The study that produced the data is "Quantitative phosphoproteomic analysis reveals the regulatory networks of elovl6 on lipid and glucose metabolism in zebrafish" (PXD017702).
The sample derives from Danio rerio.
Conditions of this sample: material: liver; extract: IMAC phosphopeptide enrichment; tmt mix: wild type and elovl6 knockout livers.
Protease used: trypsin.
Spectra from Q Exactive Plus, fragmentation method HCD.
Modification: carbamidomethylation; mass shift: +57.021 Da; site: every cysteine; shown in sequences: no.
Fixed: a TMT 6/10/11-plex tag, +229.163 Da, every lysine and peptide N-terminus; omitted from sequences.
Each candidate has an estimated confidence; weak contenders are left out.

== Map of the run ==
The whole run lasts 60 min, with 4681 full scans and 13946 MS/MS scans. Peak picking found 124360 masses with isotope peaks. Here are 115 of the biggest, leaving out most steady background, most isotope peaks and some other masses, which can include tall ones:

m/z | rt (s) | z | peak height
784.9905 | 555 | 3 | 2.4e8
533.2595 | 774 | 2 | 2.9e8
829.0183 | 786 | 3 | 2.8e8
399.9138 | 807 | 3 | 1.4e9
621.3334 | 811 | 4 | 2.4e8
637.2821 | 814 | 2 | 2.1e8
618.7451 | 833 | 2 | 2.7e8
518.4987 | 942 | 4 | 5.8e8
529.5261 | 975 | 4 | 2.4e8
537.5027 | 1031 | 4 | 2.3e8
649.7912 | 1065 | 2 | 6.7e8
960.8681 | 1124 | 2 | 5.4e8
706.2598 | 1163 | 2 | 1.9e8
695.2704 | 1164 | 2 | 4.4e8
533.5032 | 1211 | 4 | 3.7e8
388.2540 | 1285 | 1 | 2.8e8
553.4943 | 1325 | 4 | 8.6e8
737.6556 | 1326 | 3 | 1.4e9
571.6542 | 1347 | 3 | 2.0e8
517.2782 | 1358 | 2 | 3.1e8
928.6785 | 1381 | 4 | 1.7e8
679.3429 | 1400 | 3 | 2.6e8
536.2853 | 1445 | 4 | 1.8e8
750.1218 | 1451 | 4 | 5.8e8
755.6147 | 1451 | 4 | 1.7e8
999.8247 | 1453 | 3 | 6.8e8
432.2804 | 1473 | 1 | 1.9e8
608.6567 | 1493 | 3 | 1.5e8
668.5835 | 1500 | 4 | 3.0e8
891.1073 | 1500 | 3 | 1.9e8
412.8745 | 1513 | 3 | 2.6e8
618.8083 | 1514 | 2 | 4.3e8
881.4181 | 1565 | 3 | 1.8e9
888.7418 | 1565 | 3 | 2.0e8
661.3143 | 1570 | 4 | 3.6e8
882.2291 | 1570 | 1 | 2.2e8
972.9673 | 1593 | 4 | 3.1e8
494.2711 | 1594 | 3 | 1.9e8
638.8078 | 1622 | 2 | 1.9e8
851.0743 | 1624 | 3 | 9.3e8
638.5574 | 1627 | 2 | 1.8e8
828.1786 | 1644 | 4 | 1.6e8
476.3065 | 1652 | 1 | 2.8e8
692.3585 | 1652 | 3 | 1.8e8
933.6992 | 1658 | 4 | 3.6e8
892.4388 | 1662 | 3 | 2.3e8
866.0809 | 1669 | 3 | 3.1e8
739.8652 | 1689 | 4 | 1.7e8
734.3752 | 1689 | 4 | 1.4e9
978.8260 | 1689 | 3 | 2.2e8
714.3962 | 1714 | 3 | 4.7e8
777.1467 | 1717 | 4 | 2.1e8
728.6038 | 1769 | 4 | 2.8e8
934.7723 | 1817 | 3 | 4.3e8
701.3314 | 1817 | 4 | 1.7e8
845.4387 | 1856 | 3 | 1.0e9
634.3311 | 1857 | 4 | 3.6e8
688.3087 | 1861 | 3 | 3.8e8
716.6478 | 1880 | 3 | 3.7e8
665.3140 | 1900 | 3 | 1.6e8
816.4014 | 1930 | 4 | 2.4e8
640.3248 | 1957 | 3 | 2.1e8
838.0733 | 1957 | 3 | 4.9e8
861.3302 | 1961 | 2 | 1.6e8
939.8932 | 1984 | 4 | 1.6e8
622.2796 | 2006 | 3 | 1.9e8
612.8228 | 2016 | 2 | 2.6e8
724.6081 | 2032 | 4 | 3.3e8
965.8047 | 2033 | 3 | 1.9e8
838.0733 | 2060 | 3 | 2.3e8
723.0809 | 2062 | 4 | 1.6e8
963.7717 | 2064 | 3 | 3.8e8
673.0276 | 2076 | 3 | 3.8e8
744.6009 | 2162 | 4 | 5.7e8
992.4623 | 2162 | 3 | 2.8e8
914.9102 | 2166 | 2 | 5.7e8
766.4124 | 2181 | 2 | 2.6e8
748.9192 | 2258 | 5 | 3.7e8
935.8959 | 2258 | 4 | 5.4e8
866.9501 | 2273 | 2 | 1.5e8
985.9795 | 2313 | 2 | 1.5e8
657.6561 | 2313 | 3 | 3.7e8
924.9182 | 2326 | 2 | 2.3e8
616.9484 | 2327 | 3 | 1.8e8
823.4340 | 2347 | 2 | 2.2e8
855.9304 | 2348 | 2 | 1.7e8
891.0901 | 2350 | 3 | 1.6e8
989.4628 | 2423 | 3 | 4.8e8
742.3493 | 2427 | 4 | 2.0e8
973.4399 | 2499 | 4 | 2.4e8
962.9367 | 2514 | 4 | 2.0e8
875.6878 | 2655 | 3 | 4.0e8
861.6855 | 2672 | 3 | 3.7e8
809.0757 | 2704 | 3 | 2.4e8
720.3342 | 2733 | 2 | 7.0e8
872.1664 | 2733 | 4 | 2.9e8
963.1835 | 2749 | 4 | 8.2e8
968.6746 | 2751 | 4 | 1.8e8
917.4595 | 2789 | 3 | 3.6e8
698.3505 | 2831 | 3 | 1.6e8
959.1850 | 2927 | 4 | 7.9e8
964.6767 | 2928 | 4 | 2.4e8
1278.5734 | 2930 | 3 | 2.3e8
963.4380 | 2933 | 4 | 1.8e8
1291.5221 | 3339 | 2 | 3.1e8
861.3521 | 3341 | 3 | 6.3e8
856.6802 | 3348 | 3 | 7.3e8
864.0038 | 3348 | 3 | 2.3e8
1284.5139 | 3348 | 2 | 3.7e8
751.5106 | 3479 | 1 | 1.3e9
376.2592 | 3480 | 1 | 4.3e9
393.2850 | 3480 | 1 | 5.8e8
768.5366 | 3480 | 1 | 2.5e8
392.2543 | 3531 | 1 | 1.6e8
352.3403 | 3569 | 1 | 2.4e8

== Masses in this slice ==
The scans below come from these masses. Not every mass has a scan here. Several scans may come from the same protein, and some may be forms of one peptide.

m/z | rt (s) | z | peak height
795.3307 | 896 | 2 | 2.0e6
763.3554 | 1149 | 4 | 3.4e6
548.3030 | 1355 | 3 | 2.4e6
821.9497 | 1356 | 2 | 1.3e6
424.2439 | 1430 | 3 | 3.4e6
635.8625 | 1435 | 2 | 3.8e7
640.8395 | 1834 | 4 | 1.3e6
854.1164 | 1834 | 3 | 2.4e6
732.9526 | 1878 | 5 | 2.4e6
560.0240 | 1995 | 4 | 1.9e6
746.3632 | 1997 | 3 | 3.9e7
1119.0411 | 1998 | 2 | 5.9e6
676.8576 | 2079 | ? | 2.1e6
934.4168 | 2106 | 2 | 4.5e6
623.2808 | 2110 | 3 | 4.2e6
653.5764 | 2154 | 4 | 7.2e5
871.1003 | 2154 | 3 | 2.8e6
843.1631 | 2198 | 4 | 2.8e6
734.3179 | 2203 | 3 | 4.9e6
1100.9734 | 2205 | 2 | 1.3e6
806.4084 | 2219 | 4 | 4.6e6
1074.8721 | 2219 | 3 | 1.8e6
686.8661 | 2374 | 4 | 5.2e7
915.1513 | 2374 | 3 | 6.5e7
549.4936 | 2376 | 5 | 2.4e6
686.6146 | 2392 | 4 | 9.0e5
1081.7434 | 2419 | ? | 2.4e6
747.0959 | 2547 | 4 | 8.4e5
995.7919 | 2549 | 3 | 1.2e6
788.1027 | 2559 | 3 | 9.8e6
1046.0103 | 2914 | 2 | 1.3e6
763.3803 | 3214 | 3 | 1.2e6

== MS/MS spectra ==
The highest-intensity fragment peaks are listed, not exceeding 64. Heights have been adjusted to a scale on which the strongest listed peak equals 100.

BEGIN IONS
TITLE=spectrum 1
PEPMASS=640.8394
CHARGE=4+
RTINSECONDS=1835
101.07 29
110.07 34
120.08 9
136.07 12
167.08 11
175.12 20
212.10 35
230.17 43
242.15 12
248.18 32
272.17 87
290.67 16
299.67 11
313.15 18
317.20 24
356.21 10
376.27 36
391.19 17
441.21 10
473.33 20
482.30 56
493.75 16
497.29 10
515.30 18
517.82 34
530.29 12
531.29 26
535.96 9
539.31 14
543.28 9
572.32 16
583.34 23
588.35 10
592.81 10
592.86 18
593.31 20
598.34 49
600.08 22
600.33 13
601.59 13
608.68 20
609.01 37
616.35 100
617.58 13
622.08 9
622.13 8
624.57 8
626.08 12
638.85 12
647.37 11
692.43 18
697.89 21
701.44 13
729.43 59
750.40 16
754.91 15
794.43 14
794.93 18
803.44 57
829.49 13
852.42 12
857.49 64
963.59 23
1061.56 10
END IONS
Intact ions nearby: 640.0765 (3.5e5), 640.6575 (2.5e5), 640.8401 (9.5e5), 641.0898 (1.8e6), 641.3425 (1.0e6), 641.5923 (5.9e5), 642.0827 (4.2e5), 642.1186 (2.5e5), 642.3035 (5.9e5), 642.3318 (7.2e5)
Leading candidate: SPTTLQPNTQMAPPKAS(+79.97)PR, 99%
Annotated peaks: 101.07 imm Q, 175.12 y1, 212.10 int. PN, 230.17 tag ion, 242.15 int. LQ, 272.17 y2, 313.15 int. PNT, 317.20 b1, 441.21 int. QPNT, 482.30 y7-H3PO4²⁺, 497.29 b3-H2O, 515.30 b3, 517.82 y8-H3PO4²⁺, 531.29 y7²⁺, 583.34 y9-H3PO4²⁺, 588.35 a4, 598.34 b4-H2O, 616.35 b4, 647.37 y10-H3PO4²⁺, 697.89 y11-H3PO4²⁺, 701.44 a5, 729.43 b5, 754.91 y12-H3PO4²⁺, 803.44 y13-H3PO4²⁺, 829.49 a6, 852.42 y13²⁺, 857.49 b6, 963.59 y7-H3PO4, 1061.56 y7

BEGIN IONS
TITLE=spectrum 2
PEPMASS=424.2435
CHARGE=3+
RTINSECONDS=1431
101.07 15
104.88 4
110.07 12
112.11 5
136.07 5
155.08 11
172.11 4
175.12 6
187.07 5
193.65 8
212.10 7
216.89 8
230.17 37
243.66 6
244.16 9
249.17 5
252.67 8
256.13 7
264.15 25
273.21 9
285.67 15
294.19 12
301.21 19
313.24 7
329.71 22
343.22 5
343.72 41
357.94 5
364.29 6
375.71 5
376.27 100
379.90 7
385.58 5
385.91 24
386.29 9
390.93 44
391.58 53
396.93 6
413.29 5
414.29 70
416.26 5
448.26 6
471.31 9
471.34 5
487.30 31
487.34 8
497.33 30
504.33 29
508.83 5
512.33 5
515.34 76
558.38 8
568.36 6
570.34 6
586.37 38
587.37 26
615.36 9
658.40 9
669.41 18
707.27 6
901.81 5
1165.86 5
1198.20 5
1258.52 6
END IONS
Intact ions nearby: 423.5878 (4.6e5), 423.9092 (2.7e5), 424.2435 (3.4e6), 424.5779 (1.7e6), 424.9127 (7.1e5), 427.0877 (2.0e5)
Leading candidate: AVSVT(+79.97)QK, 95%
Annotated peaks: 101.07 imm Q, 230.17 tag ion, 244.16 y2-NH3²⁺, 252.67 y2²⁺, 273.21 a1, 294.19 y3-H3PO4²⁺, 301.21 b1, 343.72 y4-H3PO4²⁺, 376.27 y1, 391.58 p-H3PO4³⁺, 487.30 b3, 504.33 y2, 558.38 a4, 568.36 b4-H2O, 586.37 b4, 587.37 y3-H3PO4, 669.41 b5-H3PO4

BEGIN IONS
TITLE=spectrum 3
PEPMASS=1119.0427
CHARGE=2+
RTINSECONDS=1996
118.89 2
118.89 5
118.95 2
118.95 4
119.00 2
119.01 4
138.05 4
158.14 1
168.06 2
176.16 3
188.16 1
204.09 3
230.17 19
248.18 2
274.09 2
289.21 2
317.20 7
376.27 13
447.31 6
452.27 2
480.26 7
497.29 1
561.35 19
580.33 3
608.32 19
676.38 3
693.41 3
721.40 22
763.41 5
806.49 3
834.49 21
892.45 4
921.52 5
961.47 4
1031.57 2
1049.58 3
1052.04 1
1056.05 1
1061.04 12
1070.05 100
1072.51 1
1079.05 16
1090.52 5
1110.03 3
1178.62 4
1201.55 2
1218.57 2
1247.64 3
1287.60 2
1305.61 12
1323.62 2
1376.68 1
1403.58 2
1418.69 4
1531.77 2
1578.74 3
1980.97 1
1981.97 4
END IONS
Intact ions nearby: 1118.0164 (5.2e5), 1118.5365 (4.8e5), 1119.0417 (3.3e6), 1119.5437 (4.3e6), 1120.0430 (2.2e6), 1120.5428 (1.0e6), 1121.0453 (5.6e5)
Leading candidate: SYQLISQES(+79.97)ESDNAK, 99%
Annotated peaks: 230.17 tag ion, 289.21 a1, 317.20 b1, 376.27 y1, 447.31 y2, 452.27 a2, 480.26 b2, 561.35 y3, 580.33 a3, 608.32 b3, 676.38 y4, 693.41 a4, 721.40 b4, 763.41 y5, 806.49 a5, 834.49 b5, 892.45 y6, 921.52 b6, 961.47 y7-H3PO4, 1031.57 b7-H2O, 1049.58 b7, 1070.05 p-H3PO4²⁺, 1090.52 y8-H3PO4, 1110.03 p-H2O²⁺, 1178.62 b8, 1218.57 y9-H3PO4, 1247.64 b9-H3PO4, 1305.61 y10-H3PO4, 1376.68 b10-H3PO4, 1403.58 y10, 1418.69 y11-H3PO4, 1531.77 y12-H3PO4, 1578.74 b12-H3PO4

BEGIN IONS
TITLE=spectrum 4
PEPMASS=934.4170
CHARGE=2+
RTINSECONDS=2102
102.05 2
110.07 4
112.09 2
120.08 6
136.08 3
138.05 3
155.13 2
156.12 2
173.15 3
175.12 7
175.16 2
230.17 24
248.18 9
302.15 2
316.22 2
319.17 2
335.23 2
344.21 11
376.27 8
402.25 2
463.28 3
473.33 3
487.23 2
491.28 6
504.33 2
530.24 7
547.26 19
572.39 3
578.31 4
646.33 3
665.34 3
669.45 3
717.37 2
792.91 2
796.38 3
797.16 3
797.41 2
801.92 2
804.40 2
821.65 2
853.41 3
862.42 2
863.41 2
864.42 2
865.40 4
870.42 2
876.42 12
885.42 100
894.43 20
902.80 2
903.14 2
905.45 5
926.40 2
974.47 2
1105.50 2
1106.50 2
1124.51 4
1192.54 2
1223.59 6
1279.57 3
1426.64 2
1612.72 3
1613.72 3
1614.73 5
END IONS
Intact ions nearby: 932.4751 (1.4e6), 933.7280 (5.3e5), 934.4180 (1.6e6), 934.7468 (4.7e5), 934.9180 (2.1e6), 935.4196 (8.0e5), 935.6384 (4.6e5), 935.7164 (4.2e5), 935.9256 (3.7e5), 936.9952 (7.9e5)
Leading candidate: NFSSMS(+79.97)TSAVPMGSR, 99%
Annotated peaks: 112.09 imm R-NH3, 120.08 imm F, 175.12 y1, 230.17 tag ion, 302.15 y3-NH3, 316.22 a1, 319.17 y3, 344.21 b1, 463.28 a2, 491.28 b2, 530.24 y5-NH3, 547.26 y5, 578.31 b3, 646.33 y6, 665.34 b4, 717.37 y7, 796.38 b5, 804.40 y8, 865.40 b6-H3PO4, 885.42 p-H3PO4²⁺, 905.45 y9, 974.47 y10-H3PO4, 1105.50 y11-H3PO4, 1106.50 y11-H3PO4 13C, 1124.51 b9-H3PO4, 1192.54 y12-H3PO4, 1223.59 b10-H3PO4, 1279.57 y13-H3PO4, 1426.64 y14-H3PO4

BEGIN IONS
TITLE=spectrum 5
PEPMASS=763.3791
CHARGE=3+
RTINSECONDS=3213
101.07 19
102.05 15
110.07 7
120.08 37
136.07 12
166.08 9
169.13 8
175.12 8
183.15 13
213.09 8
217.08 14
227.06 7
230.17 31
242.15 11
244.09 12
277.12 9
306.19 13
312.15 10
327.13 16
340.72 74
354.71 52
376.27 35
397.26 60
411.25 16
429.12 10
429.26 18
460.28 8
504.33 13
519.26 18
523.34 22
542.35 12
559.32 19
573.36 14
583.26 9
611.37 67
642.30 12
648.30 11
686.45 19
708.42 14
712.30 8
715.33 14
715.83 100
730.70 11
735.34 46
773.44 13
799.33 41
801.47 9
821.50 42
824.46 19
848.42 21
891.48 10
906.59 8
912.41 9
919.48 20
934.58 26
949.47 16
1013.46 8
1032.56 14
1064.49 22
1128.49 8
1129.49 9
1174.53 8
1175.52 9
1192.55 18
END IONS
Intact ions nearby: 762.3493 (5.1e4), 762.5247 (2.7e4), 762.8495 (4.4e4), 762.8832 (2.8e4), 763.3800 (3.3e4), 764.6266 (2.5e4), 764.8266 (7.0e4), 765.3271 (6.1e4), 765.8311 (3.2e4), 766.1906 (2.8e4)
Leading candidate: AQLS(+79.97)PLLQDTISEFNM(+15.99)R, 99%
Annotated peaks: 101.07 imm Q, 102.05 imm E, 120.08 imm F, 175.12 y1, 230.17 tag ion, 411.25 b2-H2O, 429.26 b2, 519.26 y4-CH4SO, 542.35 b3, 583.26 y4, 611.37 b4-H3PO4, 648.30 y5-CH4SO, 708.42 b5-H3PO4, 712.30 y5, 735.34 y6-CH4SO, 799.33 y6, 821.50 b6-H3PO4, 848.42 y7-CH4SO, 891.48 a6, 912.41 y7, 919.48 b6, 934.58 b7-H3PO4, 949.47 y8-CH4SO, 1013.46 y8, 1032.56 b7, 1064.49 y9-CH4SO, 1128.49 y9, 1129.49 y9 13C, 1192.55 y10-CH4SO

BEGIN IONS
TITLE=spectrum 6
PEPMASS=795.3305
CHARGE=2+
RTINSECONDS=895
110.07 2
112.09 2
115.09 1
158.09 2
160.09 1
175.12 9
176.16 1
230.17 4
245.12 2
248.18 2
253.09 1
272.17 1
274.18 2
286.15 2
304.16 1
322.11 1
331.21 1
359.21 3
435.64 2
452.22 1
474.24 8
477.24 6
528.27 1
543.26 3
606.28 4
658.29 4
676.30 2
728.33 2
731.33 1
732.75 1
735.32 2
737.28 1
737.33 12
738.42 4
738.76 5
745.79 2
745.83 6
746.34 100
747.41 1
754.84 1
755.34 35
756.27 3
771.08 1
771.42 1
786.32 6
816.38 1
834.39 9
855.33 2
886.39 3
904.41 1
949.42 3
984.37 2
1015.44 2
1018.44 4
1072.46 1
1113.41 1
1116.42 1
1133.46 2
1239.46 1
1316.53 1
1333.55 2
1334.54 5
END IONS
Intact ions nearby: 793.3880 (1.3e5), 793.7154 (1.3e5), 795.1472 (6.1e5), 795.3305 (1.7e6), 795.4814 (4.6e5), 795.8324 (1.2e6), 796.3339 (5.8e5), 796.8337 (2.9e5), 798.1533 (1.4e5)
Leading candidate: EDS(+79.97)DVEEGSASR, 99%
Annotated peaks: 112.09 imm R-NH3, 158.09 y1-NH3, 175.12 y1, 230.17 tag ion, 245.12 y2-NH3, 331.21 a1, 359.21 b1, 474.24 b2, 477.24 y5, 543.26 b3-H3PO4, 606.28 y6, 658.29 b4-H3PO4, 735.32 y7, 746.34 p-H3PO4²⁺, 756.27 b4, 786.32 p-H2O²⁺, 816.38 y8-H2O, 834.39 y8, 855.33 b5, 886.39 b6-H3PO4, 949.42 y9, 984.37 b6, 1015.44 b7-H3PO4, 1018.44 y10-H3PO4, 1072.46 b8-H3PO4, 1113.41 b7, 1116.42 y10, 1133.46 y11-H3PO4, 1239.46 b9-H2O

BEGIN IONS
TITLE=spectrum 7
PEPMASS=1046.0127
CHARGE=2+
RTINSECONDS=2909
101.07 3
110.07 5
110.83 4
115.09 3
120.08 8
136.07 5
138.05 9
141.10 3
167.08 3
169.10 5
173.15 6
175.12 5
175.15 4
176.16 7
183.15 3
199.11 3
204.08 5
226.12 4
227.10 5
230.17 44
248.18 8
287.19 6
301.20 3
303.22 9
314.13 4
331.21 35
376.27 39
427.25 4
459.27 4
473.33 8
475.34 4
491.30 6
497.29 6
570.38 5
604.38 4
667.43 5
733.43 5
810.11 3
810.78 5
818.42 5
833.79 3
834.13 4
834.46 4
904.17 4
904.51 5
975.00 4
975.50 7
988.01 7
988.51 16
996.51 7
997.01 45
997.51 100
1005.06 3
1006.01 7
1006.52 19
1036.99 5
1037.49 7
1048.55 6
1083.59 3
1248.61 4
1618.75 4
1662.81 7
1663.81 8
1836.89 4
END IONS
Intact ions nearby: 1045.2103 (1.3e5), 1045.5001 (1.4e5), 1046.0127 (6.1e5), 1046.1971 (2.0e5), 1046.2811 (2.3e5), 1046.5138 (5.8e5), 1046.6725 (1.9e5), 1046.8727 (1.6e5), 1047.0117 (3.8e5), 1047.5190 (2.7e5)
Leading candidate: TPS(+79.97)FTAEWEEIDK, 75%; alternatively TPSFT(+79.97)AEWEEIDK, 25%
Annotated peaks (first sequence): 120.08 imm F, 230.17 tag ion, 303.22 a1, 331.21 b1, 376.27 y1, 491.30 y2, 497.29 b3-H3PO4, 604.38 y3, 733.43 y4, 997.01 p-H3PO4²⁺, 997.51 p-H3PO4²⁺ 13C, 1036.99 p-H2O²⁺, 1037.49 p-NH3²⁺, 1048.55 y6, 1248.61 y8, 1662.81 y12-H3PO4, 1663.81 y12-H3PO4 13C

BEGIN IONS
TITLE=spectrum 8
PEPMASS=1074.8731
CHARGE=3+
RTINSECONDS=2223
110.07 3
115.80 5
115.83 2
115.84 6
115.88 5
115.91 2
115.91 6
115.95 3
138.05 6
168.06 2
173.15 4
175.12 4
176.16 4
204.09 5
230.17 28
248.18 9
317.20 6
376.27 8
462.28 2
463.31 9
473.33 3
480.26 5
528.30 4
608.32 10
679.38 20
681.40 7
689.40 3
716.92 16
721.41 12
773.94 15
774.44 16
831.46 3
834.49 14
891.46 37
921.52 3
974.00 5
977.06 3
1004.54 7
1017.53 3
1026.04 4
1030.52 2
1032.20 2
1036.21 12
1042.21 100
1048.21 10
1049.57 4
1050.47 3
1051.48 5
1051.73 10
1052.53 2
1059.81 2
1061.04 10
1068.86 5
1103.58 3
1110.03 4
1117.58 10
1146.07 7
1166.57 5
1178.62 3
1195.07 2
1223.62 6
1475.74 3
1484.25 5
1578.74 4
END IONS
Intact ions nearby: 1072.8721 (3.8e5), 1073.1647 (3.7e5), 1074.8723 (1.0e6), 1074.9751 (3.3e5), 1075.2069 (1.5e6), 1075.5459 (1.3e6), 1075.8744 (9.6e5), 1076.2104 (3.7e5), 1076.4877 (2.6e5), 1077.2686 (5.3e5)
Relative to scan 3, this peptide measures about 985.53 Da heavier. Recurring here: that scan's b2, b3, b4, b5, b6, b7, b8 and y1.
Leading candidate: SYQLISQES(+79.97)ESDNAKIPDSESK, 55%; alternatively SYQLISQESES(+79.97)DNAKIPDSESK, 40%
Annotated peaks (first sequence): 230.17 tag ion, 317.20 b1, 376.27 y1, 463.31 y2, 480.26 b2, 608.32 b3, 679.38 y4, 681.40 y8²⁺, 716.92 y9²⁺, 721.41 b4, 773.94 y10²⁺, 774.44 y10²⁺ 13C, 831.46 y11²⁺, 834.49 b5, 891.46 y6, 921.52 b6, 974.00 y14-H3PO4²⁺, 1004.54 y7, 1042.21 p-H3PO4³⁺, 1049.57 b7, 1061.04 b15-H3PO4²⁺, 1068.86 p-H2O³⁺, 1110.03 b15²⁺, 1117.58 b16-H3PO4²⁺, 1146.07 y17-H3PO4²⁺, 1166.57 b16²⁺, 1178.62 b8, 1195.07 y17²⁺, 1223.62 b18-H3PO4²⁺, 1578.74 b12-H3PO4

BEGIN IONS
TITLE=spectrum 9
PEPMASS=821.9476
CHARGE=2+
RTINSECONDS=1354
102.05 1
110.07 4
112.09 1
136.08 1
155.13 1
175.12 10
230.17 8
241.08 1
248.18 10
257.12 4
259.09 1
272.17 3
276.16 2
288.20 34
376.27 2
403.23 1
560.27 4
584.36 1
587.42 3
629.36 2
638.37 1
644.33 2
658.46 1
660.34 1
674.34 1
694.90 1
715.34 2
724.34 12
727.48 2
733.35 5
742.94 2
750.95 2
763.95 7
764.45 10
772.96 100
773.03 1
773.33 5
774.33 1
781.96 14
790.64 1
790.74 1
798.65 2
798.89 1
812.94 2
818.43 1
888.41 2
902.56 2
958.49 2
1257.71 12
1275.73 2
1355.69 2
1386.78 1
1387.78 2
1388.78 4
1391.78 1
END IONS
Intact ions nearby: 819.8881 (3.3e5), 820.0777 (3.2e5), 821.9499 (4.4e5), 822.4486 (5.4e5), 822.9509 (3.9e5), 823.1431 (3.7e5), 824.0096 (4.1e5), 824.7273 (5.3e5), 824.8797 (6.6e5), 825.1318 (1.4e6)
Leading candidate: KAS(+79.97)QTSVDLR, 65%
Annotated peaks: 112.09 imm R-NH3, 175.12 y1, 230.17 tag ion, 288.20 y2, 403.23 y3, 587.42 b1, 629.36 b8-H3PO4²⁺, 658.46 b2, 727.48 b3-H3PO4, 772.96 p-H3PO4²⁺, 812.94 p-H2O²⁺, 818.43 y7, 958.49 y9-H3PO4, 1257.71 b8-H3PO4, 1355.69 b8

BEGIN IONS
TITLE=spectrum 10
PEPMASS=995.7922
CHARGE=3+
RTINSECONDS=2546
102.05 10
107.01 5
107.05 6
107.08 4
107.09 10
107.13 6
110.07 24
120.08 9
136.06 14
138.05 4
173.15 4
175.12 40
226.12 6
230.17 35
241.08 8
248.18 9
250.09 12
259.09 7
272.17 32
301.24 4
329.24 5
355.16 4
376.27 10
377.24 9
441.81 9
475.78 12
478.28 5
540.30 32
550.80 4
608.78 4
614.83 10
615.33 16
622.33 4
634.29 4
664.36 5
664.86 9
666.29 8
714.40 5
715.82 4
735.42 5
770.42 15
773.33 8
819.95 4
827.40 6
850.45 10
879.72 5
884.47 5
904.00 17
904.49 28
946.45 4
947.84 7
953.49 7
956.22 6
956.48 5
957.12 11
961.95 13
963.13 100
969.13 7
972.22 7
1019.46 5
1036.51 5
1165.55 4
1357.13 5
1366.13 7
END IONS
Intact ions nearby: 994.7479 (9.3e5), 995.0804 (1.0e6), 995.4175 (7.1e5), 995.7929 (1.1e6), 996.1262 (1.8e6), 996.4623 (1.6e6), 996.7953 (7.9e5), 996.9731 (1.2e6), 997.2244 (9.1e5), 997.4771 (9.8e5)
Leading candidate: FTSGIDDAES(+79.97)ECGLDEGVKFDR, 99%
Annotated peaks: 102.05 imm E, 120.08 imm F, 175.12 y1, 230.17 tag ion, 377.24 b1, 475.78 y6²⁺, 478.28 b2, 540.30 y7²⁺, 622.33 b4, 735.42 b5, 827.40 y12²⁺, 850.45 b6, 961.95 y15-H3PO4²⁺, 963.13 p-H3PO4³⁺, 1019.46 y16-H3PO4²⁺, 1036.51 b8, 1165.55 b9, 1357.13 b21-H3PO4²⁺

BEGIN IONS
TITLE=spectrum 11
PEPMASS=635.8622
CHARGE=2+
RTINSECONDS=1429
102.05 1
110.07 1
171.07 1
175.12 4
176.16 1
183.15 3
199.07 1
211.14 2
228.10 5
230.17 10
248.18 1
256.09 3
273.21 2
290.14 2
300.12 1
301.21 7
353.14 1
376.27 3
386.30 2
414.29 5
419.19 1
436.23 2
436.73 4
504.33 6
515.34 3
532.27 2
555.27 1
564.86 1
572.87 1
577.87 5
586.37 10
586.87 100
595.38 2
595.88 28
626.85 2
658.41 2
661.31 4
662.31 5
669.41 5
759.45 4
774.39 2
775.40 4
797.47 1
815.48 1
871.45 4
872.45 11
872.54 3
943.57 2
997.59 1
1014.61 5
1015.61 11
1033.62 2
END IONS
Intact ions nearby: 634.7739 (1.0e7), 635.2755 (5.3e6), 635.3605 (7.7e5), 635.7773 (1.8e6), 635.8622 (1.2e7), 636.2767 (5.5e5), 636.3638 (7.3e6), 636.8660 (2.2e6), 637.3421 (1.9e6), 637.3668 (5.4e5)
The same neutral mass as scan 2, at another charge and at about the same time. The peaks in common include scan 2's b1, b4, y1 and y2.
Leading candidate: AVSVT(+79.97)QK, 95%
Annotated peaks: 230.17 tag ion, 273.21 a1, 301.21 b1, 376.27 y1, 436.23 y5²⁺, 504.33 y2, 586.37 b4, 586.87 p-H3PO4²⁺, 626.85 p-H2O²⁺, 669.41 b5-H3PO4, 797.47 b6-H3PO4, 871.45 y5, 872.54 y6-H3PO4

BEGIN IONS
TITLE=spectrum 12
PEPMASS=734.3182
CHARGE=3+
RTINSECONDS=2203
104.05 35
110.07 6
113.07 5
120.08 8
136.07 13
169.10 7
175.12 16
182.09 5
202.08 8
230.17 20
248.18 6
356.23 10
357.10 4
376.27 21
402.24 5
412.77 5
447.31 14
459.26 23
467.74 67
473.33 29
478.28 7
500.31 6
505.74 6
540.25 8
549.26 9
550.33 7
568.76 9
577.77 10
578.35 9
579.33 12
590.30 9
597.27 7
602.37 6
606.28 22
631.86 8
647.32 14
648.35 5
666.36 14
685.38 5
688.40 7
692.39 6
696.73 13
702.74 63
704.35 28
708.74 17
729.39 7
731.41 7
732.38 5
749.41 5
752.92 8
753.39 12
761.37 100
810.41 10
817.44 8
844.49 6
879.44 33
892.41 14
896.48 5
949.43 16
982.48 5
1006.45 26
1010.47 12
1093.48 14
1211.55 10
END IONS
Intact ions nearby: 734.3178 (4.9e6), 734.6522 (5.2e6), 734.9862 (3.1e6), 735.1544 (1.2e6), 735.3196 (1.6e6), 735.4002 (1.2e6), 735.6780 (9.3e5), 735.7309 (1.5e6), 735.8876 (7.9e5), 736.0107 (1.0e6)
Leading candidate: TFTSSGS(+79.97)MSGGMGGGMGGGIR, 99%
Annotated peaks: 104.05 imm M, 120.08 imm F, 175.12 y1, 202.08 int. SGG, 230.17 tag ion, 402.24 y4, 459.26 y5, 478.28 b2, 579.33 b3, 590.30 y6, 647.32 y7, 648.35 b4-H2O, 666.36 b4, 704.35 y8, 753.39 b5, 761.37 y9, 810.41 b6, 879.44 b7-H3PO4, 892.41 y10, 949.43 y11, 1006.45 y12, 1010.47 b8-H3PO4, 1093.48 y13, 1211.55 b11-H3PO4

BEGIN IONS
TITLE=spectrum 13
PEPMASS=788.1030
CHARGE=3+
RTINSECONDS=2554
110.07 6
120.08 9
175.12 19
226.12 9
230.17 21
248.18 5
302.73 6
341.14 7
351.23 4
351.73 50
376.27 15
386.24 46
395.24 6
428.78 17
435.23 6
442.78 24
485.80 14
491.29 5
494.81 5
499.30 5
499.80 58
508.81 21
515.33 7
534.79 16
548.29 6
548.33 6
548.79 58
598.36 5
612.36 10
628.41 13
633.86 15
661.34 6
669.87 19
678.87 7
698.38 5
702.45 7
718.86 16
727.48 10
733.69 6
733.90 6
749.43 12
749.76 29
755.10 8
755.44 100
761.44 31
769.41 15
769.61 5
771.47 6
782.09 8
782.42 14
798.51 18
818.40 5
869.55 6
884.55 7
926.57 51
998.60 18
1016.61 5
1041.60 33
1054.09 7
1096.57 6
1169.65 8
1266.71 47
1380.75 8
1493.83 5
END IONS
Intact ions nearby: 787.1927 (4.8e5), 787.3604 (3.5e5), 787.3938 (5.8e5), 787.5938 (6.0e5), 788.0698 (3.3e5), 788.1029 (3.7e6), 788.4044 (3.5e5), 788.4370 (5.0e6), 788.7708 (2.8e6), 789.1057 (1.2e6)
Leading candidate: no reliable match

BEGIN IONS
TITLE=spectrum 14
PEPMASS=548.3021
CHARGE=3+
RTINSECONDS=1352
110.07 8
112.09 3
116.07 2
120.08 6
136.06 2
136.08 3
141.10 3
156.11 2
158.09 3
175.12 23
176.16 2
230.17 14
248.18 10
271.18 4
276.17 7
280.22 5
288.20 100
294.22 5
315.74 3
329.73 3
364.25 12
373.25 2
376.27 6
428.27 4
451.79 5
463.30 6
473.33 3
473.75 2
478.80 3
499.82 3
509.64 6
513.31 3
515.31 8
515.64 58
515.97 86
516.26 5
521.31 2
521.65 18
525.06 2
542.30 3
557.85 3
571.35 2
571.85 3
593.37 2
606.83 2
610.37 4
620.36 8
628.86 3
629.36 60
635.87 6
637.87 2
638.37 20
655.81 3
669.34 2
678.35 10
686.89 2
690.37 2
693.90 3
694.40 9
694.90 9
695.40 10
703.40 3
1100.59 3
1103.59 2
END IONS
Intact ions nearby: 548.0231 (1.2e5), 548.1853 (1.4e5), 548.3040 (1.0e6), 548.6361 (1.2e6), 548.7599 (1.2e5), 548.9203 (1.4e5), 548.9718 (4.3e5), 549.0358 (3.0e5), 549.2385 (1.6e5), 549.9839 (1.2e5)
Leading candidate: KAS(+79.97)QTSVDLR, 90%
Annotated peaks: 112.09 imm R-NH3, 158.09 y1-NH3, 175.12 y1, 230.17 tag ion, 271.18 y2-NH3, 288.20 y2, 294.22 b1²⁺, 329.73 b2²⁺, 364.25 b3-H3PO4²⁺, 428.27 b4-H3PO4²⁺, 478.80 b5-H3PO4²⁺, 515.64 p-H3PO4³⁺, 515.97 p-H3PO4³⁺ 13C, 542.30 p-H2O³⁺, 571.85 b7-H3PO4²⁺, 629.36 b8-H3PO4²⁺, 669.34 b8-H2O²⁺, 678.35 b8²⁺, 690.37 y6

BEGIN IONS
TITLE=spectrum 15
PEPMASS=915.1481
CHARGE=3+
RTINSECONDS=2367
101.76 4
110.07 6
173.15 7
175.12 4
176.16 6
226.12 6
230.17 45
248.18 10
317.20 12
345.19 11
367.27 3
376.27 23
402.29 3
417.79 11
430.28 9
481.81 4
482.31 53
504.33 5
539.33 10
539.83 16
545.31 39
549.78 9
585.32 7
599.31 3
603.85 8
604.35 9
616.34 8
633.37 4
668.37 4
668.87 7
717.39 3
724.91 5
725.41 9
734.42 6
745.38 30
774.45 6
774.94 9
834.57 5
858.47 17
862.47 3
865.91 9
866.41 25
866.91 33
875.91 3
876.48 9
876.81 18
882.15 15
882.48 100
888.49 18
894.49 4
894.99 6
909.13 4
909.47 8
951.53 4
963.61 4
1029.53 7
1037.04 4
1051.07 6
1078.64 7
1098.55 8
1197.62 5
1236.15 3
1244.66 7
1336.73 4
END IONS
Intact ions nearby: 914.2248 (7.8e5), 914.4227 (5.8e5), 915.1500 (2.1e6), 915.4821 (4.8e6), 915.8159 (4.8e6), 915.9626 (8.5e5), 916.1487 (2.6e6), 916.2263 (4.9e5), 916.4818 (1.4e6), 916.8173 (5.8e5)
Leading candidate: SIDAEIGNS(+79.97)VLEENETKK, 99%
Annotated peaks: 230.17 tag ion, 317.20 b1, 367.27 y2²⁺, 376.27 y1, 402.29 a2, 417.79 y3²⁺, 430.28 b2, 482.31 y4²⁺, 539.33 y5²⁺, 545.31 b3, 603.85 y6²⁺, 616.34 b4, 668.37 y7²⁺, 668.87 y7²⁺ 13C, 717.39 a5, 724.91 y8²⁺, 725.41 y8²⁺ 13C, 745.38 b5, 774.45 y9²⁺, 774.94 y9²⁺ 13C, 834.57 y3, 858.47 b6, 882.48 p-H3PO4³⁺, 894.49 y12-H3PO4²⁺, 894.99 y12-H3PO4²⁺ 13C, 909.13 p-H2O³⁺, 909.47 p-NH3³⁺, 963.61 y4, 1029.53 b8, 1051.07 y15-H3PO4²⁺, 1098.55 b9-H3PO4, 1197.62 b10-H3PO4

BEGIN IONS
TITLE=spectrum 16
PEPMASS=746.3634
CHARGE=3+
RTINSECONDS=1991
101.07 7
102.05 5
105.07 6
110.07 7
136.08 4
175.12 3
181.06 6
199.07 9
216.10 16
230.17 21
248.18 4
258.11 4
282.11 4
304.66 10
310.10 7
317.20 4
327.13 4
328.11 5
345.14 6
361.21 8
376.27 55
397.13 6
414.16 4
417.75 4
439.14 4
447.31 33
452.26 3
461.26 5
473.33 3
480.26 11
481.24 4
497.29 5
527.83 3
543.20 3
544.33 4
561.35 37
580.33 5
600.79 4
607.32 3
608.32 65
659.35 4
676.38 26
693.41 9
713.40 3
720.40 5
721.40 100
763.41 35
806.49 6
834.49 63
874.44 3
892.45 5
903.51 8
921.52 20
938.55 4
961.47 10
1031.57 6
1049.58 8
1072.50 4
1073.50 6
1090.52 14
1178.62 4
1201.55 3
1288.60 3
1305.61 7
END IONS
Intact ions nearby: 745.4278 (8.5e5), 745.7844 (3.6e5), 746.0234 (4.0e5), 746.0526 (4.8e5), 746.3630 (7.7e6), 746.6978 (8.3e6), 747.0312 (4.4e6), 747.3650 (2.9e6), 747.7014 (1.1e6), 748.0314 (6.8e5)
Same neutral mass as scan 3, at another charge and at about the same time. Recurring here: that scan's b7, b8, y1, y2, y3, y4, y5 and y6.
Leading candidate: SYQLISQES(+79.97)ESDNAK, 99%
Annotated peaks: 101.07 imm Q, 102.05 imm E, 136.08 imm Y, 216.10 int. SQ, 230.17 tag ion, 258.11 int. QE, 317.20 b1, 327.13 int. SQE-H2O, 345.14 int. SQE, 376.27 y1, 447.31 y2, 480.26 b2, 481.24 y7-H3PO4²⁺, 544.33 y3-NH3, 561.35 y3, 580.33 a3, 608.32 b3, 659.35 y4-NH3, 676.38 y4, 693.41 a4, 721.40 b4, 763.41 y5, 806.49 a5, 834.49 b5, 874.44 y6-H2O, 892.45 y6, 903.51 b6-H2O, 921.52 b6, 961.47 y7-H3PO4, 1031.57 b7-H2O, 1049.58 b7, 1090.52 y8-H3PO4, 1178.62 b8, 1305.61 y10-H3PO4

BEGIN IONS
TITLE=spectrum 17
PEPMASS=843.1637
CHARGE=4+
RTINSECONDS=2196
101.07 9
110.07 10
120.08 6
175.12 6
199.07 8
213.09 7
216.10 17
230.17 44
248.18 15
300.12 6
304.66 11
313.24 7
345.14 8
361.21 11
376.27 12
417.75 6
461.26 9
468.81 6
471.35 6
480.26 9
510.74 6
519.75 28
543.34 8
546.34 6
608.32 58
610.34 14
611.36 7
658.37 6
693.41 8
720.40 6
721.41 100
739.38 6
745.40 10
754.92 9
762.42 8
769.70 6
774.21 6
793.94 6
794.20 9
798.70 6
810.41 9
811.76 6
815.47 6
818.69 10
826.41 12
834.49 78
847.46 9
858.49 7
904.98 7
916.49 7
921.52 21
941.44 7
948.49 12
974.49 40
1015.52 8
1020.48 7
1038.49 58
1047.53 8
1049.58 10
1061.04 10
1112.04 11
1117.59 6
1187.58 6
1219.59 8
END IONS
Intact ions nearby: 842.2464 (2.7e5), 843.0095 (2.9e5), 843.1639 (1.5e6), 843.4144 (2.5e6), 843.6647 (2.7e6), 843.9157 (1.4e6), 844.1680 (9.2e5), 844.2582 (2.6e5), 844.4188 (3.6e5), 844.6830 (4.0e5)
Relative to scan 3, this peptide measures about 1132.55 Da heavier. The peaks in common include that scan's b2, b3, b4, b5, b6 and b7.
Leading candidate: SYQLISQES(+79.97)ESDNAKIPDSESKM(+15.99), 95%
Annotated peaks: 101.07 imm Q, 213.09 int. PD, 216.10 int. SQ, 230.17 tag ion, 300.12 int. PDS, 345.14 int. SQE, 471.35 int. KI, 480.26 b2, 510.74 y7-H2O²⁺, 519.75 y7²⁺, 543.34 int. NAK, 546.34 y3-CH4SO, 608.32 b3, 610.34 y3, 658.37 int. DNAK, 693.41 a4, 721.41 b4, 739.38 y4, 754.92 y9²⁺, 762.42 y5-CH4SO, 826.41 y5, 834.49 b5, 847.46 y11²⁺, 904.98 y12²⁺, 916.49 y13-CH4SO²⁺, 921.52 b6, 941.44 y6, 948.49 y13²⁺, 974.49 y7-CH4SO, 1020.48 y7-H2O, 1038.49 y7, 1047.53 y15-H3PO4²⁺, 1049.58 b7, 1061.04 b15-H3PO4²⁺, 1112.04 y16-H3PO4²⁺, 1117.59 b16-H3PO4²⁺, 1219.59 y18-H3PO4²⁺

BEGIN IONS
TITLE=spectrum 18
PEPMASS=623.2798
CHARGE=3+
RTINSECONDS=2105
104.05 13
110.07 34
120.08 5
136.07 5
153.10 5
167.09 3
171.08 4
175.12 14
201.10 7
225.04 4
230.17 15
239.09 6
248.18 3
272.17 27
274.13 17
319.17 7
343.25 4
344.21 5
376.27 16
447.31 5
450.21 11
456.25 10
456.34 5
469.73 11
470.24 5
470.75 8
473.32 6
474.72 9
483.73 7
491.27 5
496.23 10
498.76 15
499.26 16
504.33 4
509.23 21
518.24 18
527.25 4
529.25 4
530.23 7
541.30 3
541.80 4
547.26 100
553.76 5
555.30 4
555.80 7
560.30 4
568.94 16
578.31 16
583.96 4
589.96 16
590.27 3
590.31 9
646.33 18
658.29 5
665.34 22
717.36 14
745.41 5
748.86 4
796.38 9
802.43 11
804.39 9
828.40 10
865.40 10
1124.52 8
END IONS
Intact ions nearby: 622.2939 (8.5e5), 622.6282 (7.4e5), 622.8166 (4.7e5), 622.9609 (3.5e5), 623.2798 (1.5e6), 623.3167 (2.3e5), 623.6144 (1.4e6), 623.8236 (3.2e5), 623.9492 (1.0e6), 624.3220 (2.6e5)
Same neutral mass as scan 4, in a different charge state and at about the same time. Recurring here: scan 4's b4, b5, y1, y3, y5, y6, y7 and y8.
Leading candidate: NFSSMS(+79.97)TSAVPMGSR, 80%; alternatively NFSSMST(+79.97)SAVPMGSR, 15%
Annotated peaks (first sequence): 104.05 imm M, 120.08 imm F, 175.12 y1, 230.17 tag ion, 274.13 y5²⁺, 319.17 y3, 344.21 b1, 450.21 y4, 491.27 b2, 529.25 y5-H2O, 530.23 y5-NH3, 547.26 y5, 560.30 b3-H2O, 578.31 b3, 646.33 y6, 665.34 b4, 717.36 y7, 796.38 b5, 804.39 y8, 865.40 b6-H3PO4, 1124.52 b9-H3PO4

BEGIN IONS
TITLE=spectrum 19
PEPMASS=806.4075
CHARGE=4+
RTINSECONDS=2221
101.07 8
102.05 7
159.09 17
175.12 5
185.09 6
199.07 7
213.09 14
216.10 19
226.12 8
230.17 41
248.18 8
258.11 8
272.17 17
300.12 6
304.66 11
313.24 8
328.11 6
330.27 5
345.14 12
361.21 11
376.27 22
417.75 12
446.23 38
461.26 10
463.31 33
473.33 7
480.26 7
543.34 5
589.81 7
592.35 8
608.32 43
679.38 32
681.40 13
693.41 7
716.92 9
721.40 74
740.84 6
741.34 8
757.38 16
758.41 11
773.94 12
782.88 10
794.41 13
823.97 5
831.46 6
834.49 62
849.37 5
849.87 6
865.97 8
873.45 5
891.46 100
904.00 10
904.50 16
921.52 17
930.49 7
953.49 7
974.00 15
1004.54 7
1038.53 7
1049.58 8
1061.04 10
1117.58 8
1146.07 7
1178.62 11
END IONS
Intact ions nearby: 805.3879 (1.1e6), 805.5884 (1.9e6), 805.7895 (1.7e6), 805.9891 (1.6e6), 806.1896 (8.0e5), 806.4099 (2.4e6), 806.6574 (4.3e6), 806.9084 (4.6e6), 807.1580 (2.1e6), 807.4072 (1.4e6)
Against scan 3, this peptide measures about 985.53 Da heavier. Shared peaks include that scan's b2, b3, b4, b5, b6, b7, b8 and y1.
Leading candidate: SYQLISQESES(+79.97)DNAKIPDSESK, 95%
Annotated peaks: 101.07 imm Q, 102.05 imm E, 185.09 int. PD-CO, 213.09 int. PD, 216.10 int. SQ, 230.17 tag ion, 258.11 int. QE, 300.12 int. PDS, 345.14 int. SQE, 376.27 y1, 446.23 y6²⁺, 463.31 y2, 480.26 b2, 543.34 int. NAK, 592.35 y3, 608.32 b3, 679.38 y4, 681.40 y8²⁺, 693.41 a4, 716.92 y9²⁺, 721.40 b4, 773.94 y10²⁺, 794.41 y5, 831.46 y11²⁺, 834.49 b5, 865.97 y12-H3PO4²⁺, 873.45 y6-H2O, 891.46 y6, 921.52 b6, 930.49 y13-H3PO4²⁺, 974.00 y14-H3PO4²⁺, 1004.54 y7, 1038.53 y15-H3PO4²⁺, 1049.58 b7, 1061.04 b15-H3PO4²⁺, 1117.58 b16-H3PO4²⁺, 1146.07 y17-H3PO4²⁺, 1178.62 b8

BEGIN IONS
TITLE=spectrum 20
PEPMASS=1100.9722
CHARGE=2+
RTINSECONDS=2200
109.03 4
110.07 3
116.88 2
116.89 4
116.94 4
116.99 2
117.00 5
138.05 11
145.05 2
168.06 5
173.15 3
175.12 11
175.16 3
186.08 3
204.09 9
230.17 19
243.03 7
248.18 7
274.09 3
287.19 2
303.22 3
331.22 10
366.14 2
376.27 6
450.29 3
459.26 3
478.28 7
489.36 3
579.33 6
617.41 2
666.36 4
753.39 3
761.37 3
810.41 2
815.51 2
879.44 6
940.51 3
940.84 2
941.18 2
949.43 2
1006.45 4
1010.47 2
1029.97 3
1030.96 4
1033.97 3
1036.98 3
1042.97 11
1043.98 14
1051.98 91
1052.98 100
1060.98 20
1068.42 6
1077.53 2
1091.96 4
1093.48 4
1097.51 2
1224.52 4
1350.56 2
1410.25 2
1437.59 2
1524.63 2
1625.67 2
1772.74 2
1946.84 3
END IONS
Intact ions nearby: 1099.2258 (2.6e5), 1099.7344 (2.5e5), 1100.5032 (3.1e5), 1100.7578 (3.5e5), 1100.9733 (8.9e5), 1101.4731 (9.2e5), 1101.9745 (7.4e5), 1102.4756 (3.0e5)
The same neutral mass as scan 12, in a different charge state and at about the same time. Shared peaks include scan 12's b5, b6, y1, y5, y9, y11, y12 and y13.
Leading candidate: TFTSSGS(+79.97)MSGGMGGGMGGGIR, 99%
Annotated peaks: 175.12 y1, 230.17 tag ion, 303.22 a1, 331.22 b1, 450.29 a2, 459.26 y5, 478.28 b2, 579.33 b3, 666.36 b4, 753.39 b5, 761.37 y9, 810.41 b6, 879.44 b7-H3PO4, 949.43 y11, 1006.45 y12, 1010.47 b8-H3PO4, 1051.98 p-H3PO4²⁺, 1091.96 p-H2O²⁺, 1093.48 y13, 1097.51 b9-H3PO4, 1224.52 y14, 1350.56 y16-H3PO4, 1437.59 y17-H3PO4, 1524.63 y18-H3PO4, 1625.67 y19-H3PO4, 1772.74 y20-H3PO4

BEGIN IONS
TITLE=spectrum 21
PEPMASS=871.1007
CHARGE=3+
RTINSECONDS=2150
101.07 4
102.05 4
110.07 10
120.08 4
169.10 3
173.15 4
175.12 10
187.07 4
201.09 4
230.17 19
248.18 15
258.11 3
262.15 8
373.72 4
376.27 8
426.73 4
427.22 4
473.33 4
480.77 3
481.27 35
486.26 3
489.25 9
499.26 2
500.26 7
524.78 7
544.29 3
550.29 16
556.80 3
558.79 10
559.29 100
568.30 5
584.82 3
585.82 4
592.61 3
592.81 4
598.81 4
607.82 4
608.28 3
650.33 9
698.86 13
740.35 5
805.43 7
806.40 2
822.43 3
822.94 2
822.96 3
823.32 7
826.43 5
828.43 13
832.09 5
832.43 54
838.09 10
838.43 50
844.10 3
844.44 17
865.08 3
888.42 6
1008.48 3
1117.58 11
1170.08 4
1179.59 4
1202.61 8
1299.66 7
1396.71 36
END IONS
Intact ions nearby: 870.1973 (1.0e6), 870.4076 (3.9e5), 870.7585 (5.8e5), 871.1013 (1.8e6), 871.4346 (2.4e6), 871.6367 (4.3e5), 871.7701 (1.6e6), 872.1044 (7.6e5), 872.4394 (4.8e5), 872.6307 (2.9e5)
Leading candidate: SGDKDSS(+79.97)PPPSECLQLLSR, 90%
Annotated peaks: 101.07 imm Q, 102.05 imm E, 175.12 y1, 230.17 tag ion, 262.15 y2, 481.27 b5²⁺, 489.25 b3, 524.78 b6²⁺, 559.29 b7-H3PO4²⁺, 607.82 b8-H3PO4²⁺, 608.28 b7²⁺, 650.33 y11²⁺, 698.86 y12²⁺, 838.43 p-H3PO4³⁺, 865.08 p-H2O³⁺, 1117.58 b7-H3PO4, 1202.61 y10, 1299.66 y11, 1396.71 y12

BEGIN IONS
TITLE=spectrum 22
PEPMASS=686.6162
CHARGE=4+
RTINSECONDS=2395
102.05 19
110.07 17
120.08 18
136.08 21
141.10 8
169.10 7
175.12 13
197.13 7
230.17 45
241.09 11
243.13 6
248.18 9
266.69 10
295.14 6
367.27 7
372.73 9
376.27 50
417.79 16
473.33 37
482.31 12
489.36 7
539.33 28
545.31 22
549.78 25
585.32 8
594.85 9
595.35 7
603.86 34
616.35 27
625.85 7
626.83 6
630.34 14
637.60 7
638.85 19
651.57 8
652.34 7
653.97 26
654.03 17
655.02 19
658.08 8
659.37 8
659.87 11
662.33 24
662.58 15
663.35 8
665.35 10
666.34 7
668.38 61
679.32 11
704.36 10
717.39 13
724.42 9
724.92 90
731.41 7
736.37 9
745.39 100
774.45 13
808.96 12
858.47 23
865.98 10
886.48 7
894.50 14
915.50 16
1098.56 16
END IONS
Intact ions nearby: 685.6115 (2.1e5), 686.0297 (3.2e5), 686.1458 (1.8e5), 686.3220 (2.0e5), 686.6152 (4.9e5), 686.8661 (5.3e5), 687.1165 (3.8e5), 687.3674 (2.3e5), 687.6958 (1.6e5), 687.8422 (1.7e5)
Same neutral mass as scan 15, at another charge and at about the same time. The peaks in common include scan 15's y2²⁺, y3²⁺, y4²⁺, y5²⁺, y6²⁺, y7²⁺, y8²⁺ and y9²⁺.
Leading candidate: SIDAEIGNS(+79.97)VLEENETKK, 99%
Annotated peaks: 102.05 imm E, 230.17 tag ion, 243.13 int. EI, 367.27 y2²⁺, 376.27 y1, 417.79 y3²⁺, 482.31 y4²⁺, 539.33 y5²⁺, 545.31 b3, 594.85 y6-H2O²⁺, 595.35 y6-NH3²⁺, 603.86 y6²⁺, 616.35 b4, 659.37 y7-H2O²⁺, 659.87 y7-NH3²⁺, 668.38 y7²⁺, 717.39 a5, 724.92 y8²⁺, 745.39 b5, 774.45 y9²⁺, 808.96 y10-H3PO4²⁺, 858.47 b6, 865.98 y11-H3PO4²⁺, 894.50 y12-H3PO4²⁺, 915.50 b7, 1098.56 b9-H3PO4

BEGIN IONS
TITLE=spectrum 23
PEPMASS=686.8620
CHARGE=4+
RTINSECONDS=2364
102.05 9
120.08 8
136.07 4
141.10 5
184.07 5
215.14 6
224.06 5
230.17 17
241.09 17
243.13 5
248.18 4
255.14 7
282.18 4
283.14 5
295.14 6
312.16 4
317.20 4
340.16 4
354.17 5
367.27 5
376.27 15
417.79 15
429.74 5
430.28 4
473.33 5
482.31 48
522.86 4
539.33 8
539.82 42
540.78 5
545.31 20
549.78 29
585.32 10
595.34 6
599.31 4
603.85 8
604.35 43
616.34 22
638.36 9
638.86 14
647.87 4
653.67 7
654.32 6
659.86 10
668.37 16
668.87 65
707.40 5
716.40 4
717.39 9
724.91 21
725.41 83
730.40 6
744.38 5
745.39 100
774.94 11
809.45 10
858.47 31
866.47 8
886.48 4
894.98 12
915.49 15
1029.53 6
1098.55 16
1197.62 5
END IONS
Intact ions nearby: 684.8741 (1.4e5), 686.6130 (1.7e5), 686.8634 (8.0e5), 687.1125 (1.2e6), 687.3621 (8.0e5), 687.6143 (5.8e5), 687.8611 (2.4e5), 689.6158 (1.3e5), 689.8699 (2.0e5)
Against scan 22, this peptide measures about 0.98 Da heavier. Recurring here: scan 22's b4, b5, b6, b7, y1, y2²⁺, y3²⁺ and y4²⁺. Shifted by that mass, divided by the ion's charge: that scan's y5²⁺ to 539.82, y6²⁺ to 604.35, y7²⁺ to 668.87, y8²⁺ to 725.41, y9²⁺ to 774.94.
Leading candidate: SIDAEIGNS(+79.97)VLEEN(+0.98)ETKK, 90%
Annotated peaks: 102.05 imm E, 215.14 int. EI-CO, 230.17 tag ion, 243.13 int. EI, 317.20 b1, 367.27 y2²⁺, 376.27 y1, 417.79 y3²⁺, 430.28 b2, 482.31 y4²⁺, 539.82 y5²⁺, 545.31 b3, 595.34 y6-H2O²⁺, 604.35 y6²⁺, 616.34 b4, 659.86 y7-H2O²⁺, 668.87 y7²⁺, 716.40 y8-H2O²⁺, 717.39 a5, 725.41 y8²⁺, 745.39 b5, 774.94 y9²⁺, 809.45 y10-H3PO4²⁺, 858.47 b6, 866.47 y11-H3PO4²⁺, 894.98 y12-H3PO4²⁺, 915.49 b7, 1029.53 b8, 1098.55 b9-H3PO4, 1197.62 b10-H3PO4

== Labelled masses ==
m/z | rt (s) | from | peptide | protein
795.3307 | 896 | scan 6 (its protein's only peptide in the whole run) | EDS(+79.97)DVEEGSASR | rspry1 (rests on one peptide)
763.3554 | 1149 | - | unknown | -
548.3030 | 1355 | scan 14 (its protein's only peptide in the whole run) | KAS(+79.97)QTSVDLR | ksr1b (rests on one peptide)
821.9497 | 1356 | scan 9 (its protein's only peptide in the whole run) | KAS(+79.97)QTSVDLR (uncertain) | ksr1b, if the peptide is right (rests on one peptide)
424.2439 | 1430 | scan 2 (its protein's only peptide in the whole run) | AVSVT(+79.97)QK | eif2ak4 (rests on one peptide)
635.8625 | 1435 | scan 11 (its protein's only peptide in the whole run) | AVSVT(+79.97)QK | eif2ak4 (rests on one peptide)
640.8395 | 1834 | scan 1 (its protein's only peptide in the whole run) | SPTTLQPNTQMAPPKAS(+79.97)PR | blnk (rests on one peptide)
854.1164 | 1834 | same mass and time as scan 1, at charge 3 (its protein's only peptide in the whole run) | SPTTLQPNTQMAPPKAS(+79.97)PR | blnk (rests on one peptide)
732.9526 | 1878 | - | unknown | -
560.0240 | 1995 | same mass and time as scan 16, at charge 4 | SYQLISQES(+79.97)ESDNAK | slc1a3a
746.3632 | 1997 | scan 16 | SYQLISQES(+79.97)ESDNAK | slc1a3a
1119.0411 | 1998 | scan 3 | SYQLISQES(+79.97)ESDNAK | slc1a3a
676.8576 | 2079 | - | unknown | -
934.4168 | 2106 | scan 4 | NFSSMS(+79.97)TSAVPMGSR | krt5 (or a close relative)
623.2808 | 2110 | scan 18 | NFSSMS(+79.97)TSAVPMGSR (site uncertain) | krt5 (or a close relative)
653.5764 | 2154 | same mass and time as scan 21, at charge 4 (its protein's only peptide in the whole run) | SGDKDSS(+79.97)PPPSECLQLLSR | nup88 (rests on one peptide)
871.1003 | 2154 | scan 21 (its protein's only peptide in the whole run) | SGDKDSS(+79.97)PPPSECLQLLSR | nup88 (rests on one peptide)
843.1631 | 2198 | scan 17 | SYQLISQES(+79.97)ESDNAKIPDSESKM(+15.99) | slc1a3a
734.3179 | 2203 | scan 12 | TFTSSGS(+79.97)MSGGMGGGMGGGIR | krt5 (or a close relative)
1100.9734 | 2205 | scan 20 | TFTSSGS(+79.97)MSGGMGGGMGGGIR | krt5 (or a close relative)
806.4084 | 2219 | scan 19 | SYQLISQESES(+79.97)DNAKIPDSESK | slc1a3a
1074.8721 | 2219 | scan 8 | SYQLISQES(+79.97)ESDNAKIPDSESK (site uncertain) | slc1a3a
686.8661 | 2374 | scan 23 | SIDAEIGNS(+79.97)VLEEN(+0.98)ETKK | slc1a3a
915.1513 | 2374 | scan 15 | SIDAEIGNS(+79.97)VLEENETKK | slc1a3a
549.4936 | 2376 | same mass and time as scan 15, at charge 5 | SIDAEIGNS(+79.97)VLEENETKK | slc1a3a
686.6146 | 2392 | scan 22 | SIDAEIGNS(+79.97)VLEENETKK | slc1a3a
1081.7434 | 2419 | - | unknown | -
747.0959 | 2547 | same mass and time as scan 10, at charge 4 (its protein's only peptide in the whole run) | FTSGIDDAES(+79.97)ECGLDEGVKFDR | pmvk (rests on one peptide)
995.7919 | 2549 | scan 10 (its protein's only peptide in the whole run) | FTSGIDDAES(+79.97)ECGLDEGVKFDR | pmvk (rests on one peptide)
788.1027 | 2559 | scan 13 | unknown | -
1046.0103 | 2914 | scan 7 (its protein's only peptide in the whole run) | TPS(+79.97)FTAEWEEIDK (site uncertain) | anks1b (rests on one peptide)
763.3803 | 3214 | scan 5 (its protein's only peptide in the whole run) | AQLS(+79.97)PLLQDTISEFNM(+15.99)R | nup98 (rests on one peptide)

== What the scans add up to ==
- Scans 3, 8, 15, 16, 17, 19, 22 and 23: 4 peptides of Solute carrier family 1 member 3a isoform X1 (slc1a3a, A0A8M3ARW5). These scans cover residues 497-537 of its 537 residues.
- Scans 4, 12, 18 and 20: 2 peptides of Keratin 5 (krt5, F1QV31). These scans cover residues 7-27 and 29-43 of its 566 residues.